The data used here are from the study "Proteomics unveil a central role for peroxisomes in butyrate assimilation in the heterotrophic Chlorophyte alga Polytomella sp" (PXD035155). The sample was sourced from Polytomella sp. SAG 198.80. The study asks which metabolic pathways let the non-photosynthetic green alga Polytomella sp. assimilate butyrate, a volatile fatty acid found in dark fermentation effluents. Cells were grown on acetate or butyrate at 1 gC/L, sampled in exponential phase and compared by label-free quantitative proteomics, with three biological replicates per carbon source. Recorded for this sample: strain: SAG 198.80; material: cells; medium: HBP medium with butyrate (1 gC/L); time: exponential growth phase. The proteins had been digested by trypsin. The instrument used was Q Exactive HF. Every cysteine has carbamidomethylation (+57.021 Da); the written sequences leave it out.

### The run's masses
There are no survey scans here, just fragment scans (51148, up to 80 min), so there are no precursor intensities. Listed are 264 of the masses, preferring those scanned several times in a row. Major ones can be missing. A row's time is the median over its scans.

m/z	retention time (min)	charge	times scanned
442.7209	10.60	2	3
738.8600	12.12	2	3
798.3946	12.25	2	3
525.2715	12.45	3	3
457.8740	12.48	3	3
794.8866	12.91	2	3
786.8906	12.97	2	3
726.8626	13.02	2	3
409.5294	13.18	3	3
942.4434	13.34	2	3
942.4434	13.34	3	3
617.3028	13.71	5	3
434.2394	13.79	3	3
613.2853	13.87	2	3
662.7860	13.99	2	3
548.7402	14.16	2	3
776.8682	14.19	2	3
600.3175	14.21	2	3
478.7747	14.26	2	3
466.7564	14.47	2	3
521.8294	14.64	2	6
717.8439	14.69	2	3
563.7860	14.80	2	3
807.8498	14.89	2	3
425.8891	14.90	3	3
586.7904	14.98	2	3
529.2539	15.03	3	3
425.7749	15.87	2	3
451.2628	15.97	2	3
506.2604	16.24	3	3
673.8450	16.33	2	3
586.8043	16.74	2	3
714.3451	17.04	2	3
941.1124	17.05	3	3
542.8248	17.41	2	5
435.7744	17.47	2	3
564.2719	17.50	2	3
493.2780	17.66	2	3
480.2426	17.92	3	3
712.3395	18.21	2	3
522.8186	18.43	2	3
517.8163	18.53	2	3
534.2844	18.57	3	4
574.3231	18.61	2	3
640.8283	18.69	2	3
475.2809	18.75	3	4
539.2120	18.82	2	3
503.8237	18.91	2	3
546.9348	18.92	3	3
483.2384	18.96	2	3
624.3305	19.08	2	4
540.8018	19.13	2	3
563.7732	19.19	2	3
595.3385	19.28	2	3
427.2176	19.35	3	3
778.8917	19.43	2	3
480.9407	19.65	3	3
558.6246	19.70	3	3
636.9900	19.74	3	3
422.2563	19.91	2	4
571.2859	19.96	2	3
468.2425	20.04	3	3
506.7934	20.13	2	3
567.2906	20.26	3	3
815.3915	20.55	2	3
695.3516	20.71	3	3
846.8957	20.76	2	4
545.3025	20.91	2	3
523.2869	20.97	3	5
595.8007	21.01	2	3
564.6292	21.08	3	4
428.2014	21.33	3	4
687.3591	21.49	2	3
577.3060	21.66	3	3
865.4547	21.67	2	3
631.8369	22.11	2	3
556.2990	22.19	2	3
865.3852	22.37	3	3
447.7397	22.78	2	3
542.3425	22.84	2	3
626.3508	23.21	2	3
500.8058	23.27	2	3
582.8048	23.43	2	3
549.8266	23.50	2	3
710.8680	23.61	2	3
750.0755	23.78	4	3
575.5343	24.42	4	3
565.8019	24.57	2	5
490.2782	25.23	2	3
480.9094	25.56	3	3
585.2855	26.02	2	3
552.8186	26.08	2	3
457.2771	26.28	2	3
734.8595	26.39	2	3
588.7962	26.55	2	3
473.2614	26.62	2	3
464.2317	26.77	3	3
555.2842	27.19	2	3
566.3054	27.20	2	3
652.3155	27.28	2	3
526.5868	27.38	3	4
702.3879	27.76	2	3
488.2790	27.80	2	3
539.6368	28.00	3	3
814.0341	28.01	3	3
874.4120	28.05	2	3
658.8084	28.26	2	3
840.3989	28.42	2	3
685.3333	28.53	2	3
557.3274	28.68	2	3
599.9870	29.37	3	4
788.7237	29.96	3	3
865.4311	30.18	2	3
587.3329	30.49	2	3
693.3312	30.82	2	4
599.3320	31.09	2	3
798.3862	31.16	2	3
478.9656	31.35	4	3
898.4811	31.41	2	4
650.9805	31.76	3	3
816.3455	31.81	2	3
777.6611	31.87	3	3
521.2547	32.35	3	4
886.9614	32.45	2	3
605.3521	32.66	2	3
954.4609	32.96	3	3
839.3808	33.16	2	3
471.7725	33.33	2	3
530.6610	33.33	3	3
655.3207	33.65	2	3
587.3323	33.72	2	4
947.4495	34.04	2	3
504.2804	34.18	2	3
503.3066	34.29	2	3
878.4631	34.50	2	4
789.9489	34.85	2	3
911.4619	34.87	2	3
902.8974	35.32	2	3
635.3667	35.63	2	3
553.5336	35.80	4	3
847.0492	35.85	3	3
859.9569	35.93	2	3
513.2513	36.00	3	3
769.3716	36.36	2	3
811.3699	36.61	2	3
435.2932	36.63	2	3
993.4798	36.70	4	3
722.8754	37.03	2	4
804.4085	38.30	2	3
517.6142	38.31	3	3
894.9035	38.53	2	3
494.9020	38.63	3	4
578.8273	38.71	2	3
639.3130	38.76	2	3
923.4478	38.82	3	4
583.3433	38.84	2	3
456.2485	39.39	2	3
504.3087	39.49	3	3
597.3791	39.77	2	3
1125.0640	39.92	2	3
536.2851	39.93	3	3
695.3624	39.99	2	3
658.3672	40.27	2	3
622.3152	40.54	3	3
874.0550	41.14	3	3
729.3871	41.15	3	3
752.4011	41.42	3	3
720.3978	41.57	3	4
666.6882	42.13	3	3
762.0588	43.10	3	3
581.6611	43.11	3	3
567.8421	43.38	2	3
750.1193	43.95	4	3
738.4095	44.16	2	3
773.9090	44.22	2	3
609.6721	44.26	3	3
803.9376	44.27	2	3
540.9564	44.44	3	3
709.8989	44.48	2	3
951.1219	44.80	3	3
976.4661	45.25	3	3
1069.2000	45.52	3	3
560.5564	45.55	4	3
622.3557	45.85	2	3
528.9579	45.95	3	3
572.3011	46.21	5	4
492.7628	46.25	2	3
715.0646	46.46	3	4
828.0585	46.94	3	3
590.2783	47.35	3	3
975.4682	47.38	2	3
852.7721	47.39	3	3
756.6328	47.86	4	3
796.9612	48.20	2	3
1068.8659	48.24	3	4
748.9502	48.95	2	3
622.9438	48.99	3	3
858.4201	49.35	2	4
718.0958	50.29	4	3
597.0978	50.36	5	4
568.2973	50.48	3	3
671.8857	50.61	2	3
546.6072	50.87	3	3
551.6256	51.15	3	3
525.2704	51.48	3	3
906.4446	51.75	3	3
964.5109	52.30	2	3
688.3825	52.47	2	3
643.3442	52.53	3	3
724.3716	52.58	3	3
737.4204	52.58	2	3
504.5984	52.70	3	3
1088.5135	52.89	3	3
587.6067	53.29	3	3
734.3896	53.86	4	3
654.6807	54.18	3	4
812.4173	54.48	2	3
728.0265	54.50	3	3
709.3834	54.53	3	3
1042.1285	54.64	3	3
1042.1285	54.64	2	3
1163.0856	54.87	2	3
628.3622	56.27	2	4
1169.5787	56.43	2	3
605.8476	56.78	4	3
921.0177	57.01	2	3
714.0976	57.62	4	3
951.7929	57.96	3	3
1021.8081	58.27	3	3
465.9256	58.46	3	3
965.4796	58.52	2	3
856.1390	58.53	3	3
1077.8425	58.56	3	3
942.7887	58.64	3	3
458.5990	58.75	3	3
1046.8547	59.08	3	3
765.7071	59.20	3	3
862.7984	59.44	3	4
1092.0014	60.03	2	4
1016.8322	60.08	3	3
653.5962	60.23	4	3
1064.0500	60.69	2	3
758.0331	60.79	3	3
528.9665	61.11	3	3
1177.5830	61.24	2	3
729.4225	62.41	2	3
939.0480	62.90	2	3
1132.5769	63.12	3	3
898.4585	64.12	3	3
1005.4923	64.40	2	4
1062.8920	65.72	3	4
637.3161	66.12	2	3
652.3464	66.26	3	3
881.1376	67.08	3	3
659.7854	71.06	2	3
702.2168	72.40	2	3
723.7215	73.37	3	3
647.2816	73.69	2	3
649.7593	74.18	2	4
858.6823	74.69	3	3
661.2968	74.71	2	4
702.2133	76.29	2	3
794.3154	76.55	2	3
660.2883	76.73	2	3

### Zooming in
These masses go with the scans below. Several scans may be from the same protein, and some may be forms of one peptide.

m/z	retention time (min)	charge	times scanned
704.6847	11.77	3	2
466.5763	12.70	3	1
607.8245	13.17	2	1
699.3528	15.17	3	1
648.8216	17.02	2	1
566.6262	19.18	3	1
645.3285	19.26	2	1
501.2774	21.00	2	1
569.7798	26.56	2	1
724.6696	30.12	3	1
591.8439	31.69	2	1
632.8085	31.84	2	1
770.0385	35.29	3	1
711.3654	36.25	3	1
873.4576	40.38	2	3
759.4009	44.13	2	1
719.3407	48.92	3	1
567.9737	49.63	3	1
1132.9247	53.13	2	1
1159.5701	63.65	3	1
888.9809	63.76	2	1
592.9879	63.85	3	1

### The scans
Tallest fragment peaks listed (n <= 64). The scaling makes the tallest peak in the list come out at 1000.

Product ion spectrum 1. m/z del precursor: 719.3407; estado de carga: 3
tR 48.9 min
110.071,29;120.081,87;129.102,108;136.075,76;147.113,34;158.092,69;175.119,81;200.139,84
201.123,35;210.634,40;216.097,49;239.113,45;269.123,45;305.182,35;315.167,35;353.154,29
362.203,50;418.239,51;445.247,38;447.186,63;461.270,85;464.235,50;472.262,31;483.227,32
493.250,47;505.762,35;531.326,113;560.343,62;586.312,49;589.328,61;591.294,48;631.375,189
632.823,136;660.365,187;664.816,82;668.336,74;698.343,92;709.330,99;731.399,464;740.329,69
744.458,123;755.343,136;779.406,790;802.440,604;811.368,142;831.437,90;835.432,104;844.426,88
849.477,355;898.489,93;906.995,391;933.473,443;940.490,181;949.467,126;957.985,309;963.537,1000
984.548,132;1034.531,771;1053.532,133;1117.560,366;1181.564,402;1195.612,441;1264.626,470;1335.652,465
Suggested sequence: NATNVEQAFM(ox)TMAAEIKDR
Probability: 0.98
From: Uncharacterized protein (PPAR00522_LOCUS4648, A0A7S0UPC8, Polytomella parva)
What each peak is:
120.08  imm(F)
158.09  a2
175.12  y1
269.12  b3-H2O
315.17  internal TNV
418.24  y3
483.23  b5-NH3
531.33  y4
591.29  y10²⁺
632.82  y11-CH4SO²⁺
660.37  y5
664.82  y11²⁺
731.40  y6
740.33  b7-NH3
802.44  y7
811.37  b8-NH3
933.47  y8
1034.53  y9
1117.56  y10-CH4SO
1181.56  y10
1264.63  y11-CH4SO

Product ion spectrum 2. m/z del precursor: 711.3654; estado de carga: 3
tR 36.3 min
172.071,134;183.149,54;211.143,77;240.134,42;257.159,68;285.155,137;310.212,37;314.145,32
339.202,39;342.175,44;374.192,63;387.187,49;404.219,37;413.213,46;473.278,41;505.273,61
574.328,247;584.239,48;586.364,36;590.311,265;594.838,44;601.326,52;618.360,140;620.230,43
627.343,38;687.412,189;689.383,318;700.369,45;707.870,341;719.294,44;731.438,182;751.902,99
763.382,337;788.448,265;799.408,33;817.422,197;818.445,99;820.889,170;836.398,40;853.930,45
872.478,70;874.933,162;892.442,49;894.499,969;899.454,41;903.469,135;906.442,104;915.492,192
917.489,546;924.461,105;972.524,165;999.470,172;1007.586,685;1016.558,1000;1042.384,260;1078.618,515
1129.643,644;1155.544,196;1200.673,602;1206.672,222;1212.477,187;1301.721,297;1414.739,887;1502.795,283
Suggested sequence: GNIVDMGGSTAIVEVVGKEEK
Probability: 0.99
From: Acetolactate synthase small subunit (A6XGU4, Polytomella parva)
What each peak is:
172.07  b2
257.16  a3
285.16  b3
387.19  y3-H2O
590.31  y5
689.38  y6
751.90  y15²⁺
788.45  y7
817.42  y16²⁺
874.93  y17²⁺
917.49  y8
924.46  y18²⁺
1016.56  y9
1129.64  y10
1200.67  y11
1301.72  y12
1502.80  y15

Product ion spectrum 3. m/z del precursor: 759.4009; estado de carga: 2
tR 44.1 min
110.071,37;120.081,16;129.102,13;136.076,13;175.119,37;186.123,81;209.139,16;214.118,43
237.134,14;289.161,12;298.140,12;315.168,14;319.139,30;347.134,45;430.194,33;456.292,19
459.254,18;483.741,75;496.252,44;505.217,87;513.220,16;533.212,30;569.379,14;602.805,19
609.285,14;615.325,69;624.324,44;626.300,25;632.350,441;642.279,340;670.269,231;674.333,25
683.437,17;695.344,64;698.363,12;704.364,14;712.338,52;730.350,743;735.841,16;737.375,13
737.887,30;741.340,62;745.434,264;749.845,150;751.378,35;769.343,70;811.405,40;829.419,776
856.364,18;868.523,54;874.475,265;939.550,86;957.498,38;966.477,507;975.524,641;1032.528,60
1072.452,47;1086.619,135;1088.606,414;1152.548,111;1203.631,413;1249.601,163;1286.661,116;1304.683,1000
Suggested sequence: NVTDLTELPFVNR
Probability: 0.99
From: Acetolactate synthase small subunit (A6XGU4, Polytomella parva)
What each peak is:
120.08  imm(F)
175.12  y1
186.12  a2
214.12  b2
289.16  y2
298.14  b3-NH3
315.17  b3
430.19  b4
615.33  y5-NH3
632.35  y5
745.43  y6
874.48  y7
966.48  b9-NH3
975.52  y8
1088.61  y9
1203.63  y10
1286.66  y11-H2O
1304.68  y11

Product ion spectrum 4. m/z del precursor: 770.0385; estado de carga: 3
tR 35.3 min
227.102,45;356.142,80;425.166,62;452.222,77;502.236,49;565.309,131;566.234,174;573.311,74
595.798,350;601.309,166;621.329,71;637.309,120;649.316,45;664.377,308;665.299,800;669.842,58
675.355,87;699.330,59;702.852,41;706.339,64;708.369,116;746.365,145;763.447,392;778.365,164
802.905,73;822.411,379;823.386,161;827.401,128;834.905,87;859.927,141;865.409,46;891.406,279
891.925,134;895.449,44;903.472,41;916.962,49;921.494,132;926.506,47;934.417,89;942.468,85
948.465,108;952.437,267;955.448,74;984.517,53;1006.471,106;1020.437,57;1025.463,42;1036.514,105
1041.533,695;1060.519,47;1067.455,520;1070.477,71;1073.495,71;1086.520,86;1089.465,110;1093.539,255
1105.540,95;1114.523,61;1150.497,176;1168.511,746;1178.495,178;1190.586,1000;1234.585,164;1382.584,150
Suggested sequence: GSHGIIVVYDVTDEDSFNNVK
Probability: 0.99
From: Uncharacterized protein (PPAR00522_LOCUS4648, A0A7S0UPC8, Polytomella parva)
What each peak is:
452.22  b5
565.31  b6
621.33  y5
664.38  b7
669.84  b13-H2O²⁺
708.37  y6
763.45  b8
823.39  y7
926.51  b9
934.42  y8-H2O
952.44  y8
1041.53  b10
1067.46  y9
1150.50  y10-H2O
1168.51  y10
1382.58  y12
Likely also present: EAFPGDVFYLHSR, charge 2, m/z 769.37; its peaks: y5 675.36, y7 921.49, y8 1036.51, y9 1093.54, y10 1190.59

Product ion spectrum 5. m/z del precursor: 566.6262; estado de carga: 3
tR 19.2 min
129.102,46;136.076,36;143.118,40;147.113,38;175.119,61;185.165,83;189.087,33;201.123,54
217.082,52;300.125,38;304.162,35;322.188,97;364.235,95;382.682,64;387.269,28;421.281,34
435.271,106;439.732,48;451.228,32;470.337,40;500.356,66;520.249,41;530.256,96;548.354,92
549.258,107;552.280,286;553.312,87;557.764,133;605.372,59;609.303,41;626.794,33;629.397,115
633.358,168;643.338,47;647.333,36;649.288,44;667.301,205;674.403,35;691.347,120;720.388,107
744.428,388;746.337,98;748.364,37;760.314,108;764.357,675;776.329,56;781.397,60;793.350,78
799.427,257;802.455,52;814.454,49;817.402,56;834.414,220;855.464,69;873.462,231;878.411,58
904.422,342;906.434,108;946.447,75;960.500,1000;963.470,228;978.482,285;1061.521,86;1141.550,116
Suggested sequence: LLHAIGSQNPDTEFR
Probability: 0.99
From: Uncharacterized protein (PPAR00522_LOCUS15004, A0A7S0V5M0, Polytomella parva)
What each peak is:
175.12  y1
322.19  y2
364.24  b3
382.68  y6²⁺
435.27  b4
451.23  y3
548.35  b5
552.28  y4
605.37  b6
649.29  y5-H2O
667.30  y5
674.40  b7-H2O
764.36  y6
802.46  b8-H2O

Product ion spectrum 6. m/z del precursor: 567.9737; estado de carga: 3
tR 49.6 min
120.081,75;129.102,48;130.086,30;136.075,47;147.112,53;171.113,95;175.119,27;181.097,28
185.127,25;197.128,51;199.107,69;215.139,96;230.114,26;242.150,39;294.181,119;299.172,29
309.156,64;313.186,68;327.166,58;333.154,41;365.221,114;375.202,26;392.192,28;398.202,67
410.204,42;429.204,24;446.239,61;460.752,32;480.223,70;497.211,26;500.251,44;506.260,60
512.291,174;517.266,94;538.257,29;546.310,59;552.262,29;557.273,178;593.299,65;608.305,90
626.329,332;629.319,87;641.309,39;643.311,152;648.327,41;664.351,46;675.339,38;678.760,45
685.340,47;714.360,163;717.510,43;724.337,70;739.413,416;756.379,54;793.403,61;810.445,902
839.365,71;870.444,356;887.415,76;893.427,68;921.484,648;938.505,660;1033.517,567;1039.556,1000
Suggested sequence: ELALQIYGVAHDLMK selected as M+1
Probability: 0.75
From: ATP-dependent RNA helicase (PPAR00522_LOCUS13054, A0A7S0V161, Polytomella parva), if the peptide is right
What each peak is:
129.10  y1-H2O
130.09  y1-NH3
136.08  imm(Y)
147.11  y1
215.14  a2
313.19  internal ALQ
506.26  y4
517.27  y9²⁺
629.32  y11-NH3²⁺
643.31  y5
714.36  y6
870.44  y8
1033.52  y9

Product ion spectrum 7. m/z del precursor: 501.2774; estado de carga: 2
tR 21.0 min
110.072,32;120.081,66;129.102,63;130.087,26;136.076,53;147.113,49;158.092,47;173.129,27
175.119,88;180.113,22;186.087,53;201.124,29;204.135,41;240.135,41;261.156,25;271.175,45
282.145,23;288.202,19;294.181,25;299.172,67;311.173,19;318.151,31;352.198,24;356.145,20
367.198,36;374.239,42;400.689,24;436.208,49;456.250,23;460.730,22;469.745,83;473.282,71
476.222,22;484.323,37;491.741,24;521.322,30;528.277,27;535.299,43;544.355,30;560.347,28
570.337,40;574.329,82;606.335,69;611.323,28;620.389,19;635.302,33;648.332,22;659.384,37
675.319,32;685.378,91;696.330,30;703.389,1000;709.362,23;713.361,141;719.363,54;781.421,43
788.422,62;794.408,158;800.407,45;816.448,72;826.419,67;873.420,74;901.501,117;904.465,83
Suggested sequence: NAIPAAAFAR
Probability: 0.98
From: RNA polymerase II-associated protein 3 (PPAR00522_LOCUS19014, A0A7S0VJ50, Polytomella parva)
What each peak is:
120.08  imm(F)
158.09  a2
175.12  y1
186.09  b2
240.14  internal PAA
271.18  a3
282.15  b3-NH3
299.17  b3
311.17  internal PAAA
352.20  y7²⁺
535.30  y5
606.34  y6
703.39  y7

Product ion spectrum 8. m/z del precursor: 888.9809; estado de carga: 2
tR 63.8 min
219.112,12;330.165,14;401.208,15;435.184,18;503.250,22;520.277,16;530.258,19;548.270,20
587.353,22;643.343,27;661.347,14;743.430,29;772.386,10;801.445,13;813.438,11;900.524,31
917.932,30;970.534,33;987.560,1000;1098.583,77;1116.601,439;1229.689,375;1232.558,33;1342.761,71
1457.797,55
Suggested sequence: AFTDLLEPFGVLEVAR
Probability: 0.99
From: Acetolactate synthase small subunit (A6XGU4, Polytomella parva)
What each peak is:
219.11  b2
330.17  internal TDL
435.18  b4
520.28  a5
530.26  b5-H2O
548.27  b5
587.35  y5
643.34  b6-H2O
661.35  b6
743.43  y7
772.39  b7-H2O
970.53  y9-NH3
987.56  y9
1098.58  y10-H2O
1116.60  y10
1229.69  y11
1342.76  y12
1457.80  y13

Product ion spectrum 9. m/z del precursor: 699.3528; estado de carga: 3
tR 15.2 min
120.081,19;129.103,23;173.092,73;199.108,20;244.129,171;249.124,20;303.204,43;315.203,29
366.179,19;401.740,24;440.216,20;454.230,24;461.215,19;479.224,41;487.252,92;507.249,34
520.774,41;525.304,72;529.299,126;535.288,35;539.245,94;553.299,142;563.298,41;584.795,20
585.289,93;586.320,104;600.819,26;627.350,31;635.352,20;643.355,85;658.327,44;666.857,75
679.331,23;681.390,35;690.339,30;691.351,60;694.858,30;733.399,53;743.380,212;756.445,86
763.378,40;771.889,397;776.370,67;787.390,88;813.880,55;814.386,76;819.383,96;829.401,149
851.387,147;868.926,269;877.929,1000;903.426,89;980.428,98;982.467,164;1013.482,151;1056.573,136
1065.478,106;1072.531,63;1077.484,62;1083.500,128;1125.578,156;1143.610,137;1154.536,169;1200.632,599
Suggested sequence: TAAVPNGPGMGSSNVIRPGEGK
Probability: 0.99
From: Uncharacterized protein (PPAR00522_LOCUS4648, A0A7S0UPC8, Polytomella parva)
What each peak is:
129.10  y1-H2O
173.09  b2
244.13  b3
366.18  internal PNGP
487.25  y5
563.30  y11-H2O²⁺
600.82  y12²⁺
643.36  y6
691.35  b8-NH3
694.86  y14²⁺
743.38  y15²⁺
756.45  y7
763.38  y16-NH3²⁺
771.89  y16²⁺
868.93  y18-NH3²⁺
1056.57  y10
1143.61  y11
1200.63  y12

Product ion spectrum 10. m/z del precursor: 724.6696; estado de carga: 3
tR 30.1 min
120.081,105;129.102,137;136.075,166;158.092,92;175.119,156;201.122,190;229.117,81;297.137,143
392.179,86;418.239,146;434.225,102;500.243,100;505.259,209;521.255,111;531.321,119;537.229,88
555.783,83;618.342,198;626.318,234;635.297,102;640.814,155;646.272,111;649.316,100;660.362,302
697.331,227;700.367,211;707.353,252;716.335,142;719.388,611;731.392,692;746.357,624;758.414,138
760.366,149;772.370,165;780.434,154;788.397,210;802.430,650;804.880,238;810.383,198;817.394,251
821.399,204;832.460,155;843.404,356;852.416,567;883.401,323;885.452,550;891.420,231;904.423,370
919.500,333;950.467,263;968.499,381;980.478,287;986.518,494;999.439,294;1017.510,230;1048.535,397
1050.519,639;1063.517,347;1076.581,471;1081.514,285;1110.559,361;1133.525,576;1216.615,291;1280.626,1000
Relative to scan 1, the neutral mass is about 15.99 Da heavier. The peaks in common include scan 1's y1, y3, y4, y5, y6 and y7. Shifted by that mass: that scan's y9 to 1050.52.
Suggested sequence: NATNVEQAFM(ox)TM(ox)AAEIKDR
Probability: 0.99
From: Uncharacterized protein (PPAR00522_LOCUS4648, A0A7S0UPC8, Polytomella parva)
What each peak is:
120.08  imm(F)
158.09  a2
175.12  y1
418.24  y3
500.24  b5
531.32  y4
660.36  y5
731.39  y6
772.37  y13²⁺
802.43  y7
810.38  b8-H2O
986.52  y9-CH4SO
999.44  b18²⁺
1050.52  y9
1280.63  y11-CH4SO

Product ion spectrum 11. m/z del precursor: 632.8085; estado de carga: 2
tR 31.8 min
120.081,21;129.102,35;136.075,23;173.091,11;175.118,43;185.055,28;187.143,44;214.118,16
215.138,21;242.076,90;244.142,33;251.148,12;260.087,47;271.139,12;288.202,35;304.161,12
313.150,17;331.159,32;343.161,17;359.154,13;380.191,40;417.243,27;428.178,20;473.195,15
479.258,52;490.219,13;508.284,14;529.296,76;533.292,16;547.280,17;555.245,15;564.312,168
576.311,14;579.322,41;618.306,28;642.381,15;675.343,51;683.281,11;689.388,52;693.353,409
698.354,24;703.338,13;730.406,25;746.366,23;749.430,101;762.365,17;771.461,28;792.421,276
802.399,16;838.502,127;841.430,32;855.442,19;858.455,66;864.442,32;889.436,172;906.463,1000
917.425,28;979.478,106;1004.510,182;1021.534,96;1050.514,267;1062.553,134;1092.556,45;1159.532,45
Suggested sequence: DSGVNVEFLER
Probability: 0.99
From: Acetolactate synthase small subunit (A6XGU4, Polytomella parva)
What each peak is:
120.08  imm(F)
175.12  y1
185.06  b2-H2O
214.12  internal VN
242.08  b3-H2O
260.09  b3
271.14  internal GVN
304.16  y2
331.16  a4
343.16  internal NVE
359.15  b4
417.24  y3
473.20  b5
547.28  y4-NH3
564.31  y4
675.34  y5-H2O
693.35  y5
792.42  y6
889.44  y7-NH3
906.46  y7
1062.55  y9

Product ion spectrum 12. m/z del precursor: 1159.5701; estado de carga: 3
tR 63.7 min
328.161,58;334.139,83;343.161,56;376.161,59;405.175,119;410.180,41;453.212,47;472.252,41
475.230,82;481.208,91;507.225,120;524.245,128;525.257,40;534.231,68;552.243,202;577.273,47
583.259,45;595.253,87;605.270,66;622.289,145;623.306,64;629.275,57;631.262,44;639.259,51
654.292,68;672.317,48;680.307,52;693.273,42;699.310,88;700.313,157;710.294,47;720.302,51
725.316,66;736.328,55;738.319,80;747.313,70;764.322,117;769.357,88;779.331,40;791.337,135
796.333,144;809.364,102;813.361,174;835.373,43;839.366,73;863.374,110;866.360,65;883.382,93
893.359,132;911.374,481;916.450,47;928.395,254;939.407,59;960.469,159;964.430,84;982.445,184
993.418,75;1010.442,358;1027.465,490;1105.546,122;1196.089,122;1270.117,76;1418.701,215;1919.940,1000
Suggested sequence: AAEALADPAEFPNLFPGFAEALEAEKEAEVMAK
Probability: 0.60
From: RNA polymerase II-associated protein 3 (PPAR00522_LOCUS19014, A0A7S0VJ50, Polytomella parva), if the peptide is right
What each peak is:
343.16  b4
405.18  internal GFAE
472.25  internal FPNL
960.47  y18²⁺
1105.55  y10
1196.09  y22²⁺
1418.70  y13
1919.94  y18

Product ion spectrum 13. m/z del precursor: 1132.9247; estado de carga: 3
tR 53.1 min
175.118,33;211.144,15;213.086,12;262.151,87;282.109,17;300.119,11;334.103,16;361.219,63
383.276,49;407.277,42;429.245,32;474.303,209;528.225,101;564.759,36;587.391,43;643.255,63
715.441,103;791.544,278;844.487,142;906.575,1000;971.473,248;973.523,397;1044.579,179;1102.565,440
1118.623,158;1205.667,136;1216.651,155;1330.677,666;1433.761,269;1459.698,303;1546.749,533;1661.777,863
Suggested sequence: LIRPLVVDPDSLDSTLDSEDLEEEQILVSR selected as M+1
Probability: 0.99
From: Uncharacterized protein (PPAR00522_LOCUS15004, A0A7S0V5M0, Polytomella parva)
What each peak is:
175.12  y1
211.14  internal PL
213.09  internal DP
262.15  y2
282.11  internal PDS-H2O
300.12  internal PDS
361.22  y3
383.28  b3
474.30  y4
528.23  internal PDSLD
587.39  y5
715.44  y6
791.54  b7
844.49  y7
906.58  b8
973.52  y8
1102.57  y9
1205.67  b11
1330.68  y11
1546.75  y13
1661.78  y14

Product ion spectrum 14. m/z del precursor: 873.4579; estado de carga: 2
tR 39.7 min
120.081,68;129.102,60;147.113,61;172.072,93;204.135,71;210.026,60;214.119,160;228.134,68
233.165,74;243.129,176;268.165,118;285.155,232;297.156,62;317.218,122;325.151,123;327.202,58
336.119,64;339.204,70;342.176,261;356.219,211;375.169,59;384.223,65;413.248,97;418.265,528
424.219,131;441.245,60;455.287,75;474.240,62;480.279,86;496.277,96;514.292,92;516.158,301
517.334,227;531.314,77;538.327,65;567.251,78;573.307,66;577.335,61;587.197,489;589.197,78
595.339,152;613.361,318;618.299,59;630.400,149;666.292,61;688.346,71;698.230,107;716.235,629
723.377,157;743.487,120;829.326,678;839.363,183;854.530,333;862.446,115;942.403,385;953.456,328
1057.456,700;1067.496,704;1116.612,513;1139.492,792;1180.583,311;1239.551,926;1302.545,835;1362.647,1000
Compared with scan 2, the neutral mass is about 386.17 Da lighter. Shared peaks include that scan's b2 and b3. Shifted by that mass: that scan's y5 to 204.14 (y2 here), y8 to 531.31 (y5 here).
Suggested sequence: GNIVDMGGSTAIVEVVGK
Probability: 0.90
From: Acetolactate synthase small subunit (A6XGU4, Polytomella parva)
What each peak is:
129.10  y1-H2O
147.11  y1
172.07  b2
204.14  y2
285.16  b3
384.22  b4
514.29  y5-NH3
531.31  y5
613.36  y6-NH3

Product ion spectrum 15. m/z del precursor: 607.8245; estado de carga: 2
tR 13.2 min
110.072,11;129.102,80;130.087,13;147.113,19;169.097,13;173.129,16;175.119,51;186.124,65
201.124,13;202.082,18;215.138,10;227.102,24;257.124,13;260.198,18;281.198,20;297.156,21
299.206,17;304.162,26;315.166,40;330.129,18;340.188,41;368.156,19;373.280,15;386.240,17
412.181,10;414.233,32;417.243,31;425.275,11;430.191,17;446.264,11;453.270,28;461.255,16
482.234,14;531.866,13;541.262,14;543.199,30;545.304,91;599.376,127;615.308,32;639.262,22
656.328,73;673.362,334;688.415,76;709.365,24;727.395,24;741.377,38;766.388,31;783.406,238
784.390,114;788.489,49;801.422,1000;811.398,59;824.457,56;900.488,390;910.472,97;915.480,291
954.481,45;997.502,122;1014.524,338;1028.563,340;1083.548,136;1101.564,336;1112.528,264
Suggested sequence: LSNVQQQLER
Probability: 0.99
From: ATP-dependent RNA helicase (PPAR00522_LOCUS13054, A0A7S0V161, Polytomella parva)
What each peak is:
173.13  a2
175.12  y1
201.12  b2
202.08  internal SN
257.12  internal QQ
297.16  b3-H2O
304.16  y2
315.17  b3
386.24  a4
414.23  b4
417.24  y3
545.30  y4
656.33  y5-NH3
673.36  y5
783.41  y6-H2O
784.39  y6-NH3
801.42  y6
900.49  y7
997.50  y8-NH3
1014.52  y8
1083.55  y9-H2O
1101.56  y9

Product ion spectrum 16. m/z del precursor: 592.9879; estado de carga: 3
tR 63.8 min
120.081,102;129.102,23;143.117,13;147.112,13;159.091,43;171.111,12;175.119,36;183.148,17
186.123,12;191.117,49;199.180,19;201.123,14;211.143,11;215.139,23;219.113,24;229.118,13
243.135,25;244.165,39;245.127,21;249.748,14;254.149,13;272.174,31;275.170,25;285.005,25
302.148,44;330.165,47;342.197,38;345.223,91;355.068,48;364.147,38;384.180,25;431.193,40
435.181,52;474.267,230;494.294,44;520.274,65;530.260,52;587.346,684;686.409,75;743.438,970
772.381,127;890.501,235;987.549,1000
Same neutral mass as scan 8, in a different charge state and at about the same time. Recurring here: that scan's b2, b4, y5, y7 and y9.
Suggested sequence: AFTDLLEPFGVLEVAR
Probability: 0.99
From: Acetolactate synthase small subunit (A6XGU4, Polytomella parva)
What each peak is:
120.08  imm(F)
143.12  internal VA-CO
171.11  internal VA
175.12  y1
191.12  a2
201.12  internal DL-CO
215.14  internal LE-CO
219.11  b2
229.12  internal DL
243.14  internal LE
245.13  internal PF
302.15  b3-H2O
330.17  internal TDL
345.22  y3
364.15  internal FTD
431.19  internal EPFG
435.18  b4
474.27  y4
494.29  y9²⁺
530.26  b5-H2O
587.35  y5
686.41  y6
743.44  y7
772.38  b7-H2O
890.50  y8
987.55  y9

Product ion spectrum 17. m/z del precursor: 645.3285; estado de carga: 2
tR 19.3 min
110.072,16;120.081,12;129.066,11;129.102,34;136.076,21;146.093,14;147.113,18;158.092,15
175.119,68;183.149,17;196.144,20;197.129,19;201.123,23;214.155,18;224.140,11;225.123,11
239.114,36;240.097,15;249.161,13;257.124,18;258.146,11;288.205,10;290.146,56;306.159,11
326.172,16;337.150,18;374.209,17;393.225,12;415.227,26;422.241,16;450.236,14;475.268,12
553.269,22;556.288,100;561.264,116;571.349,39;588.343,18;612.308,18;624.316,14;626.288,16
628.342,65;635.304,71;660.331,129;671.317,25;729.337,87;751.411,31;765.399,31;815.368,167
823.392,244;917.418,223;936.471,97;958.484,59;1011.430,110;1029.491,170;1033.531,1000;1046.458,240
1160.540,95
Suggested sequence: QQPLYVGVDDR
Probability: 0.99
From: ATP-dependent RNA helicase (PPAR00522_LOCUS13054, A0A7S0V161, Polytomella parva)
What each peak is:
136.08  imm(Y)
158.09  y1-NH3
175.12  y1
239.11  b2-H2O
240.10  b2-NH3
257.12  b2
290.15  y2
337.15  b3-NH3
374.21  internal PLY
450.24  b4-NH3
561.26  y5
612.31  b5-H2O
660.33  y6
823.39  y7
936.47  y8
1033.53  y9
Likely also present: QLETSGDYAFR, charge 2, m/z 643.80; its peaks: y3 393.23, y4 556.29, y5 671.32, y7 815.37

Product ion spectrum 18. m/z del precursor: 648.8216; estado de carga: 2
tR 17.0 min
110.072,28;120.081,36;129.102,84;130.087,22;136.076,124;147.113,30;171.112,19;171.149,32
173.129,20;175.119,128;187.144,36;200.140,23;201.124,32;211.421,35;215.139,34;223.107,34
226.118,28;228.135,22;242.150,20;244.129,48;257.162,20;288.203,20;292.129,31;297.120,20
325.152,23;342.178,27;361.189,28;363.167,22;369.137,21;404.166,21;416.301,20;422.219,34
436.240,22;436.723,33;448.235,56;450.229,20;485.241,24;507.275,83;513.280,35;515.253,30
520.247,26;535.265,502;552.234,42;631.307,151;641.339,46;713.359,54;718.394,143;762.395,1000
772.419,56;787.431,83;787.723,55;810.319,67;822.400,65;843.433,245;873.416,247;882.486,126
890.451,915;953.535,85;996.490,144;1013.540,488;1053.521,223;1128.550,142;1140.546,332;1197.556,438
Suggested sequence: VGSYQNISCIR
Probability: 0.99
From: tRNA (guanine-N(7)-)-methyltransferase (PPAR00522_LOCUS3003, A0A7S0YB59, Polytomella parva)
What each peak is:
129.10  a2
136.08  imm(Y)
173.13  internal IS-CO
175.12  y1
200.14  internal NI-CO
201.12  internal IS
226.12  b3-H2O
228.14  internal NI
244.13  b3
288.20  y2
292.13  internal YQ
436.72  y7-H2O²⁺
448.24  y3
535.27  y4
762.40  y6
873.42  y7-NH3
890.45  y7
1053.52  y8
1140.55  y9
1197.56  y10

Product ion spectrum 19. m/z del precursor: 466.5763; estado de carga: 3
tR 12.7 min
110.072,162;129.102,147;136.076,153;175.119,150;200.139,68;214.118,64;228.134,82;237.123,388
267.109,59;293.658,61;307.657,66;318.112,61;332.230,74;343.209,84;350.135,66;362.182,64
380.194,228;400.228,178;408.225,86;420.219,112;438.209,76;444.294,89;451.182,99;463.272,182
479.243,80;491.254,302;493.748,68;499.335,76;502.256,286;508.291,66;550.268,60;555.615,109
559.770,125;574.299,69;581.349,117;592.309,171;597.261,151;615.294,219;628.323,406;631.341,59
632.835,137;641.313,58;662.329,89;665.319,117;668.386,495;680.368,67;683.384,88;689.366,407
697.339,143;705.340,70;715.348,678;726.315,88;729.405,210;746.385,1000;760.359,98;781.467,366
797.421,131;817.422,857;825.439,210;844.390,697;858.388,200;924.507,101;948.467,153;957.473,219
Suggested sequence: VNLNLESHASSAR
Probability: 0.99
From: ATP-dependent RNA helicase (PPAR00522_LOCUS13054, A0A7S0V161, Polytomella parva)
What each peak is:
110.07  imm(H)
175.12  y1
214.12  b2
420.22  y4
479.24  y9²⁺
491.25  y5
641.31  y12-NH3²⁺
697.34  y7-H2O
715.35  y7
844.39  y8
957.47  y9
Likely also present: TYADMAGPEMGKK, charge 3, m/z 466.89; its peaks: y3 332.23, b4 451.18, y4 463.27, y5 592.31, y6 689.37, y7 746.39, y8 817.42, y9 948.47

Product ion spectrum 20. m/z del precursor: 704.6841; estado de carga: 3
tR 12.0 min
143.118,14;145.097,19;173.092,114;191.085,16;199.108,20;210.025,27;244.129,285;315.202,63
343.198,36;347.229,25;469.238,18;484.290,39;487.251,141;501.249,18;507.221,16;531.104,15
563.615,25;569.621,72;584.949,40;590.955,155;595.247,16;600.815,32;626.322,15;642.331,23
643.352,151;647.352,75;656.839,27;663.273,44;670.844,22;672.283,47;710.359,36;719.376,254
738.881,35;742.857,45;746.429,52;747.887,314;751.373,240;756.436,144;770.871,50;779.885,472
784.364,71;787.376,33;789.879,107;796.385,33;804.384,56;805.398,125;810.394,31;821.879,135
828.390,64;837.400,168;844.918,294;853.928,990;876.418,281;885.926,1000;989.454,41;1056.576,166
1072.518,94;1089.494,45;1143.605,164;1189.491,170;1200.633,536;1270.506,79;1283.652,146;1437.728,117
Relative to scan 9, the neutral mass is about 15.99 Da heavier. The peaks in common include scan 9's b3, y5, y6, y7, y10, y11, y12 and y12²⁺. Shifted by that mass, divided by the ion's charge: scan 9's y15²⁺ to 751.37, y16²⁺ to 779.89.
Suggested sequence: TAAVPNGPGM(ox)GSSNVIRPGEGK
Probability: 0.98
From: Uncharacterized protein (PPAR00522_LOCUS4648, A0A7S0UPC8, Polytomella parva)
What each peak is:
145.10  a2
173.09  b2
244.13  b3
315.20  a4
343.20  b4
469.24  y5-H2O
487.25  y5
600.82  y12²⁺
626.32  y6-NH3
643.35  y6
719.38  y15-CH4SO²⁺
742.86  y15-NH3²⁺
747.89  y16-CH4SO²⁺
751.37  y15²⁺
756.44  y7
779.89  y16²⁺
828.39  y17-NH3²⁺
1056.58  y10
1143.61  y11
1200.63  y12

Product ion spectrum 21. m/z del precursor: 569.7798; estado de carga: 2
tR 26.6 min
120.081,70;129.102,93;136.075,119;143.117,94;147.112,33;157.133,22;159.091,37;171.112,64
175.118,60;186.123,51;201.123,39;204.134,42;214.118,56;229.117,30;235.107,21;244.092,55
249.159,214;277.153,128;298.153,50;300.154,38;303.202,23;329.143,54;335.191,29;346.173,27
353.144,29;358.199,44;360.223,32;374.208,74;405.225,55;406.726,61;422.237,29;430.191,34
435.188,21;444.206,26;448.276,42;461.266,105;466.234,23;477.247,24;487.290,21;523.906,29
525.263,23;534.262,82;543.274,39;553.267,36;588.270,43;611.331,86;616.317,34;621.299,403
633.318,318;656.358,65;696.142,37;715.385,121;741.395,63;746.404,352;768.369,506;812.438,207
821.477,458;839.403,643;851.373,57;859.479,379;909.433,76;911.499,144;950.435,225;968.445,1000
Suggested sequence: ADALFSYHSK
Probability: 0.20
Next best: ADLAFSYHSK, probability 0.10
Two adjacent residues could be the other way round.
From: Uncharacterized protein (PPAR00522_LOCUS9135, A0A7S0UVI0, Polytomella parva), if the peptide is right
What each peak is (top candidate):
120.08  imm(F)
129.10  y1-H2O
136.08  imm(Y)
147.11  y1
444.21  b8-H2O²⁺
525.26  y9-H2O²⁺
534.26  y4
621.30  y5
768.37  b7

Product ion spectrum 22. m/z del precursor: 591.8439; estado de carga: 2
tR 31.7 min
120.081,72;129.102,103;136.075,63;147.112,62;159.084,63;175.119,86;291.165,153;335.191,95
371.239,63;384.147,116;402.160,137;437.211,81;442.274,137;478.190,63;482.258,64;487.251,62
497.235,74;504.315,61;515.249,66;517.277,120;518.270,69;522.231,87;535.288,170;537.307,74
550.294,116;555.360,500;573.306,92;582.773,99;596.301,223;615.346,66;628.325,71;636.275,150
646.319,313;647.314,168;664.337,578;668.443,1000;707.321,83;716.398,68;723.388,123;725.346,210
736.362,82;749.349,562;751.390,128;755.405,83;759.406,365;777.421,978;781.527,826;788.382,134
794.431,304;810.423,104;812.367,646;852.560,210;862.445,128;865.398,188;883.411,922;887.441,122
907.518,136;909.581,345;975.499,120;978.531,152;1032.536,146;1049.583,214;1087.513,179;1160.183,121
Suggested sequence: N(deam)GTGAIIIAPVR
Probability: 0.98
From: ATP-dependent RNA helicase (PPAR00522_LOCUS13054, A0A7S0V161, Polytomella parva)
What each peak is:
175.12  y1
371.24  y3
384.15  b5-H2O
402.16  b5
442.27  y4
487.25  a6
497.24  b6-H2O
515.25  b6
555.36  y5
628.33  b7
668.44  y6
781.53  y7
794.43  b9-H2O
852.56  y8
909.58  y9

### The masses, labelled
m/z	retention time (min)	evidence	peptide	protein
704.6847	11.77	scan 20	TAAVPNGPGM(ox)GSSNVIRPGEGK	Uncharacterized protein (A0A7S0UPC8)
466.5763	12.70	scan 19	VNLNLESHASSAR	ATP-dependent RNA helicase (A0A7S0V161)
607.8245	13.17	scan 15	LSNVQQQLER	ATP-dependent RNA helicase (A0A7S0V161)
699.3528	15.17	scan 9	TAAVPNGPGMGSSNVIRPGEGK	Uncharacterized protein (A0A7S0UPC8)
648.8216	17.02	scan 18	VGSYQNISCIR	tRNA (guanine-N(7)-)-methyltransferase (A0A7S0YB59)
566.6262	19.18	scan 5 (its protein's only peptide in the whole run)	LLHAIGSQNPDTEFR	Uncharacterized protein (A0A7S0V5M0) (rests on one peptide)
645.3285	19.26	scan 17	QQPLYVGVDDR	ATP-dependent RNA helicase (A0A7S0V161)
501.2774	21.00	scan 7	NAIPAAAFAR	RNA polymerase II-associated protein 3 (A0A7S0VJ50)
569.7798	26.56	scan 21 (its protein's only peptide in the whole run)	ADALFSYHSK (only a guess)	Uncharacterized protein (A0A7S0UVI0), if the peptide is right (rests on one peptide)
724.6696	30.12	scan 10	NATNVEQAFM(ox)TM(ox)AAEIKDR	Uncharacterized protein (A0A7S0UPC8)
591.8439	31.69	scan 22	N(deam)GTGAIIIAPVR	ATP-dependent RNA helicase (A0A7S0V161)
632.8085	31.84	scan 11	DSGVNVEFLER	Acetolactate synthase small subunit (A6XGU4)
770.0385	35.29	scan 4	GSHGIIVVYDVTDEDSFNNVK	Uncharacterized protein (A0A7S0UPC8)
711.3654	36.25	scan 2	GNIVDMGGSTAIVEVVGKEEK	Acetolactate synthase small subunit (A6XGU4)
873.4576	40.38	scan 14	GNIVDMGGSTAIVEVVGK	Acetolactate synthase small subunit (A6XGU4)
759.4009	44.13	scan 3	NVTDLTELPFVNR	Acetolactate synthase small subunit (A6XGU4)
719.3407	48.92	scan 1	NATNVEQAFM(ox)TMAAEIKDR	Uncharacterized protein (A0A7S0UPC8)
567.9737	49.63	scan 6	ELALQIYGVAHDLMK selected as M+1 (uncertain)	ATP-dependent RNA helicase (A0A7S0V161), if the peptide is right
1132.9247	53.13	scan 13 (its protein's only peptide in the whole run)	LIRPLVVDPDSLDSTLDSEDLEEEQILVSR selected as M+1	Uncharacterized protein (A0A7S0V5M0) (rests on one peptide)
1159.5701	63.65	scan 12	AAEALADPAEFPNLFPGFAEALEAEKEAEVMAK (uncertain)	RNA polymerase II-associated protein 3 (A0A7S0VJ50), if the peptide is right
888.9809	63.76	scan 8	AFTDLLEPFGVLEVAR	Acetolactate synthase small subunit (A6XGU4)
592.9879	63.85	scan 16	AFTDLLEPFGVLEVAR	Acetolactate synthase small subunit (A6XGU4)

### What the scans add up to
- Scans 1, 4, 9, 10 and 20: 3 peptides of Uncharacterized protein (PPAR00522_LOCUS4648, A0A7S0UPC8, Polytomella parva). These scans cover residues 80-100 and 154-194 of its 204 residues.
- Scans 2, 3, 8, 11, 14 and 16: 5 peptides of Acetolactate synthase small subunit (A6XGU4, Polytomella parva). These scans cover residues 56-68, 94-114, 117-132 and 141-151 of its 158 residues.
- Scans 5 and 13: 2 peptides of Uncharacterized protein (PPAR00522_LOCUS15004, A0A7S0V5M0, Polytomella parva). These scans cover residues 34-78 of its 436 residues.
- Scans 15, 17, 19 and 22: 4 peptides of ATP-dependent RNA helicase (PPAR00522_LOCUS13054, A0A7S0V161, Polytomella parva). These scans cover residues 178-189, 309-319, 486-495 and 549-561 of its 601 residues. Scan 6 may belong here too.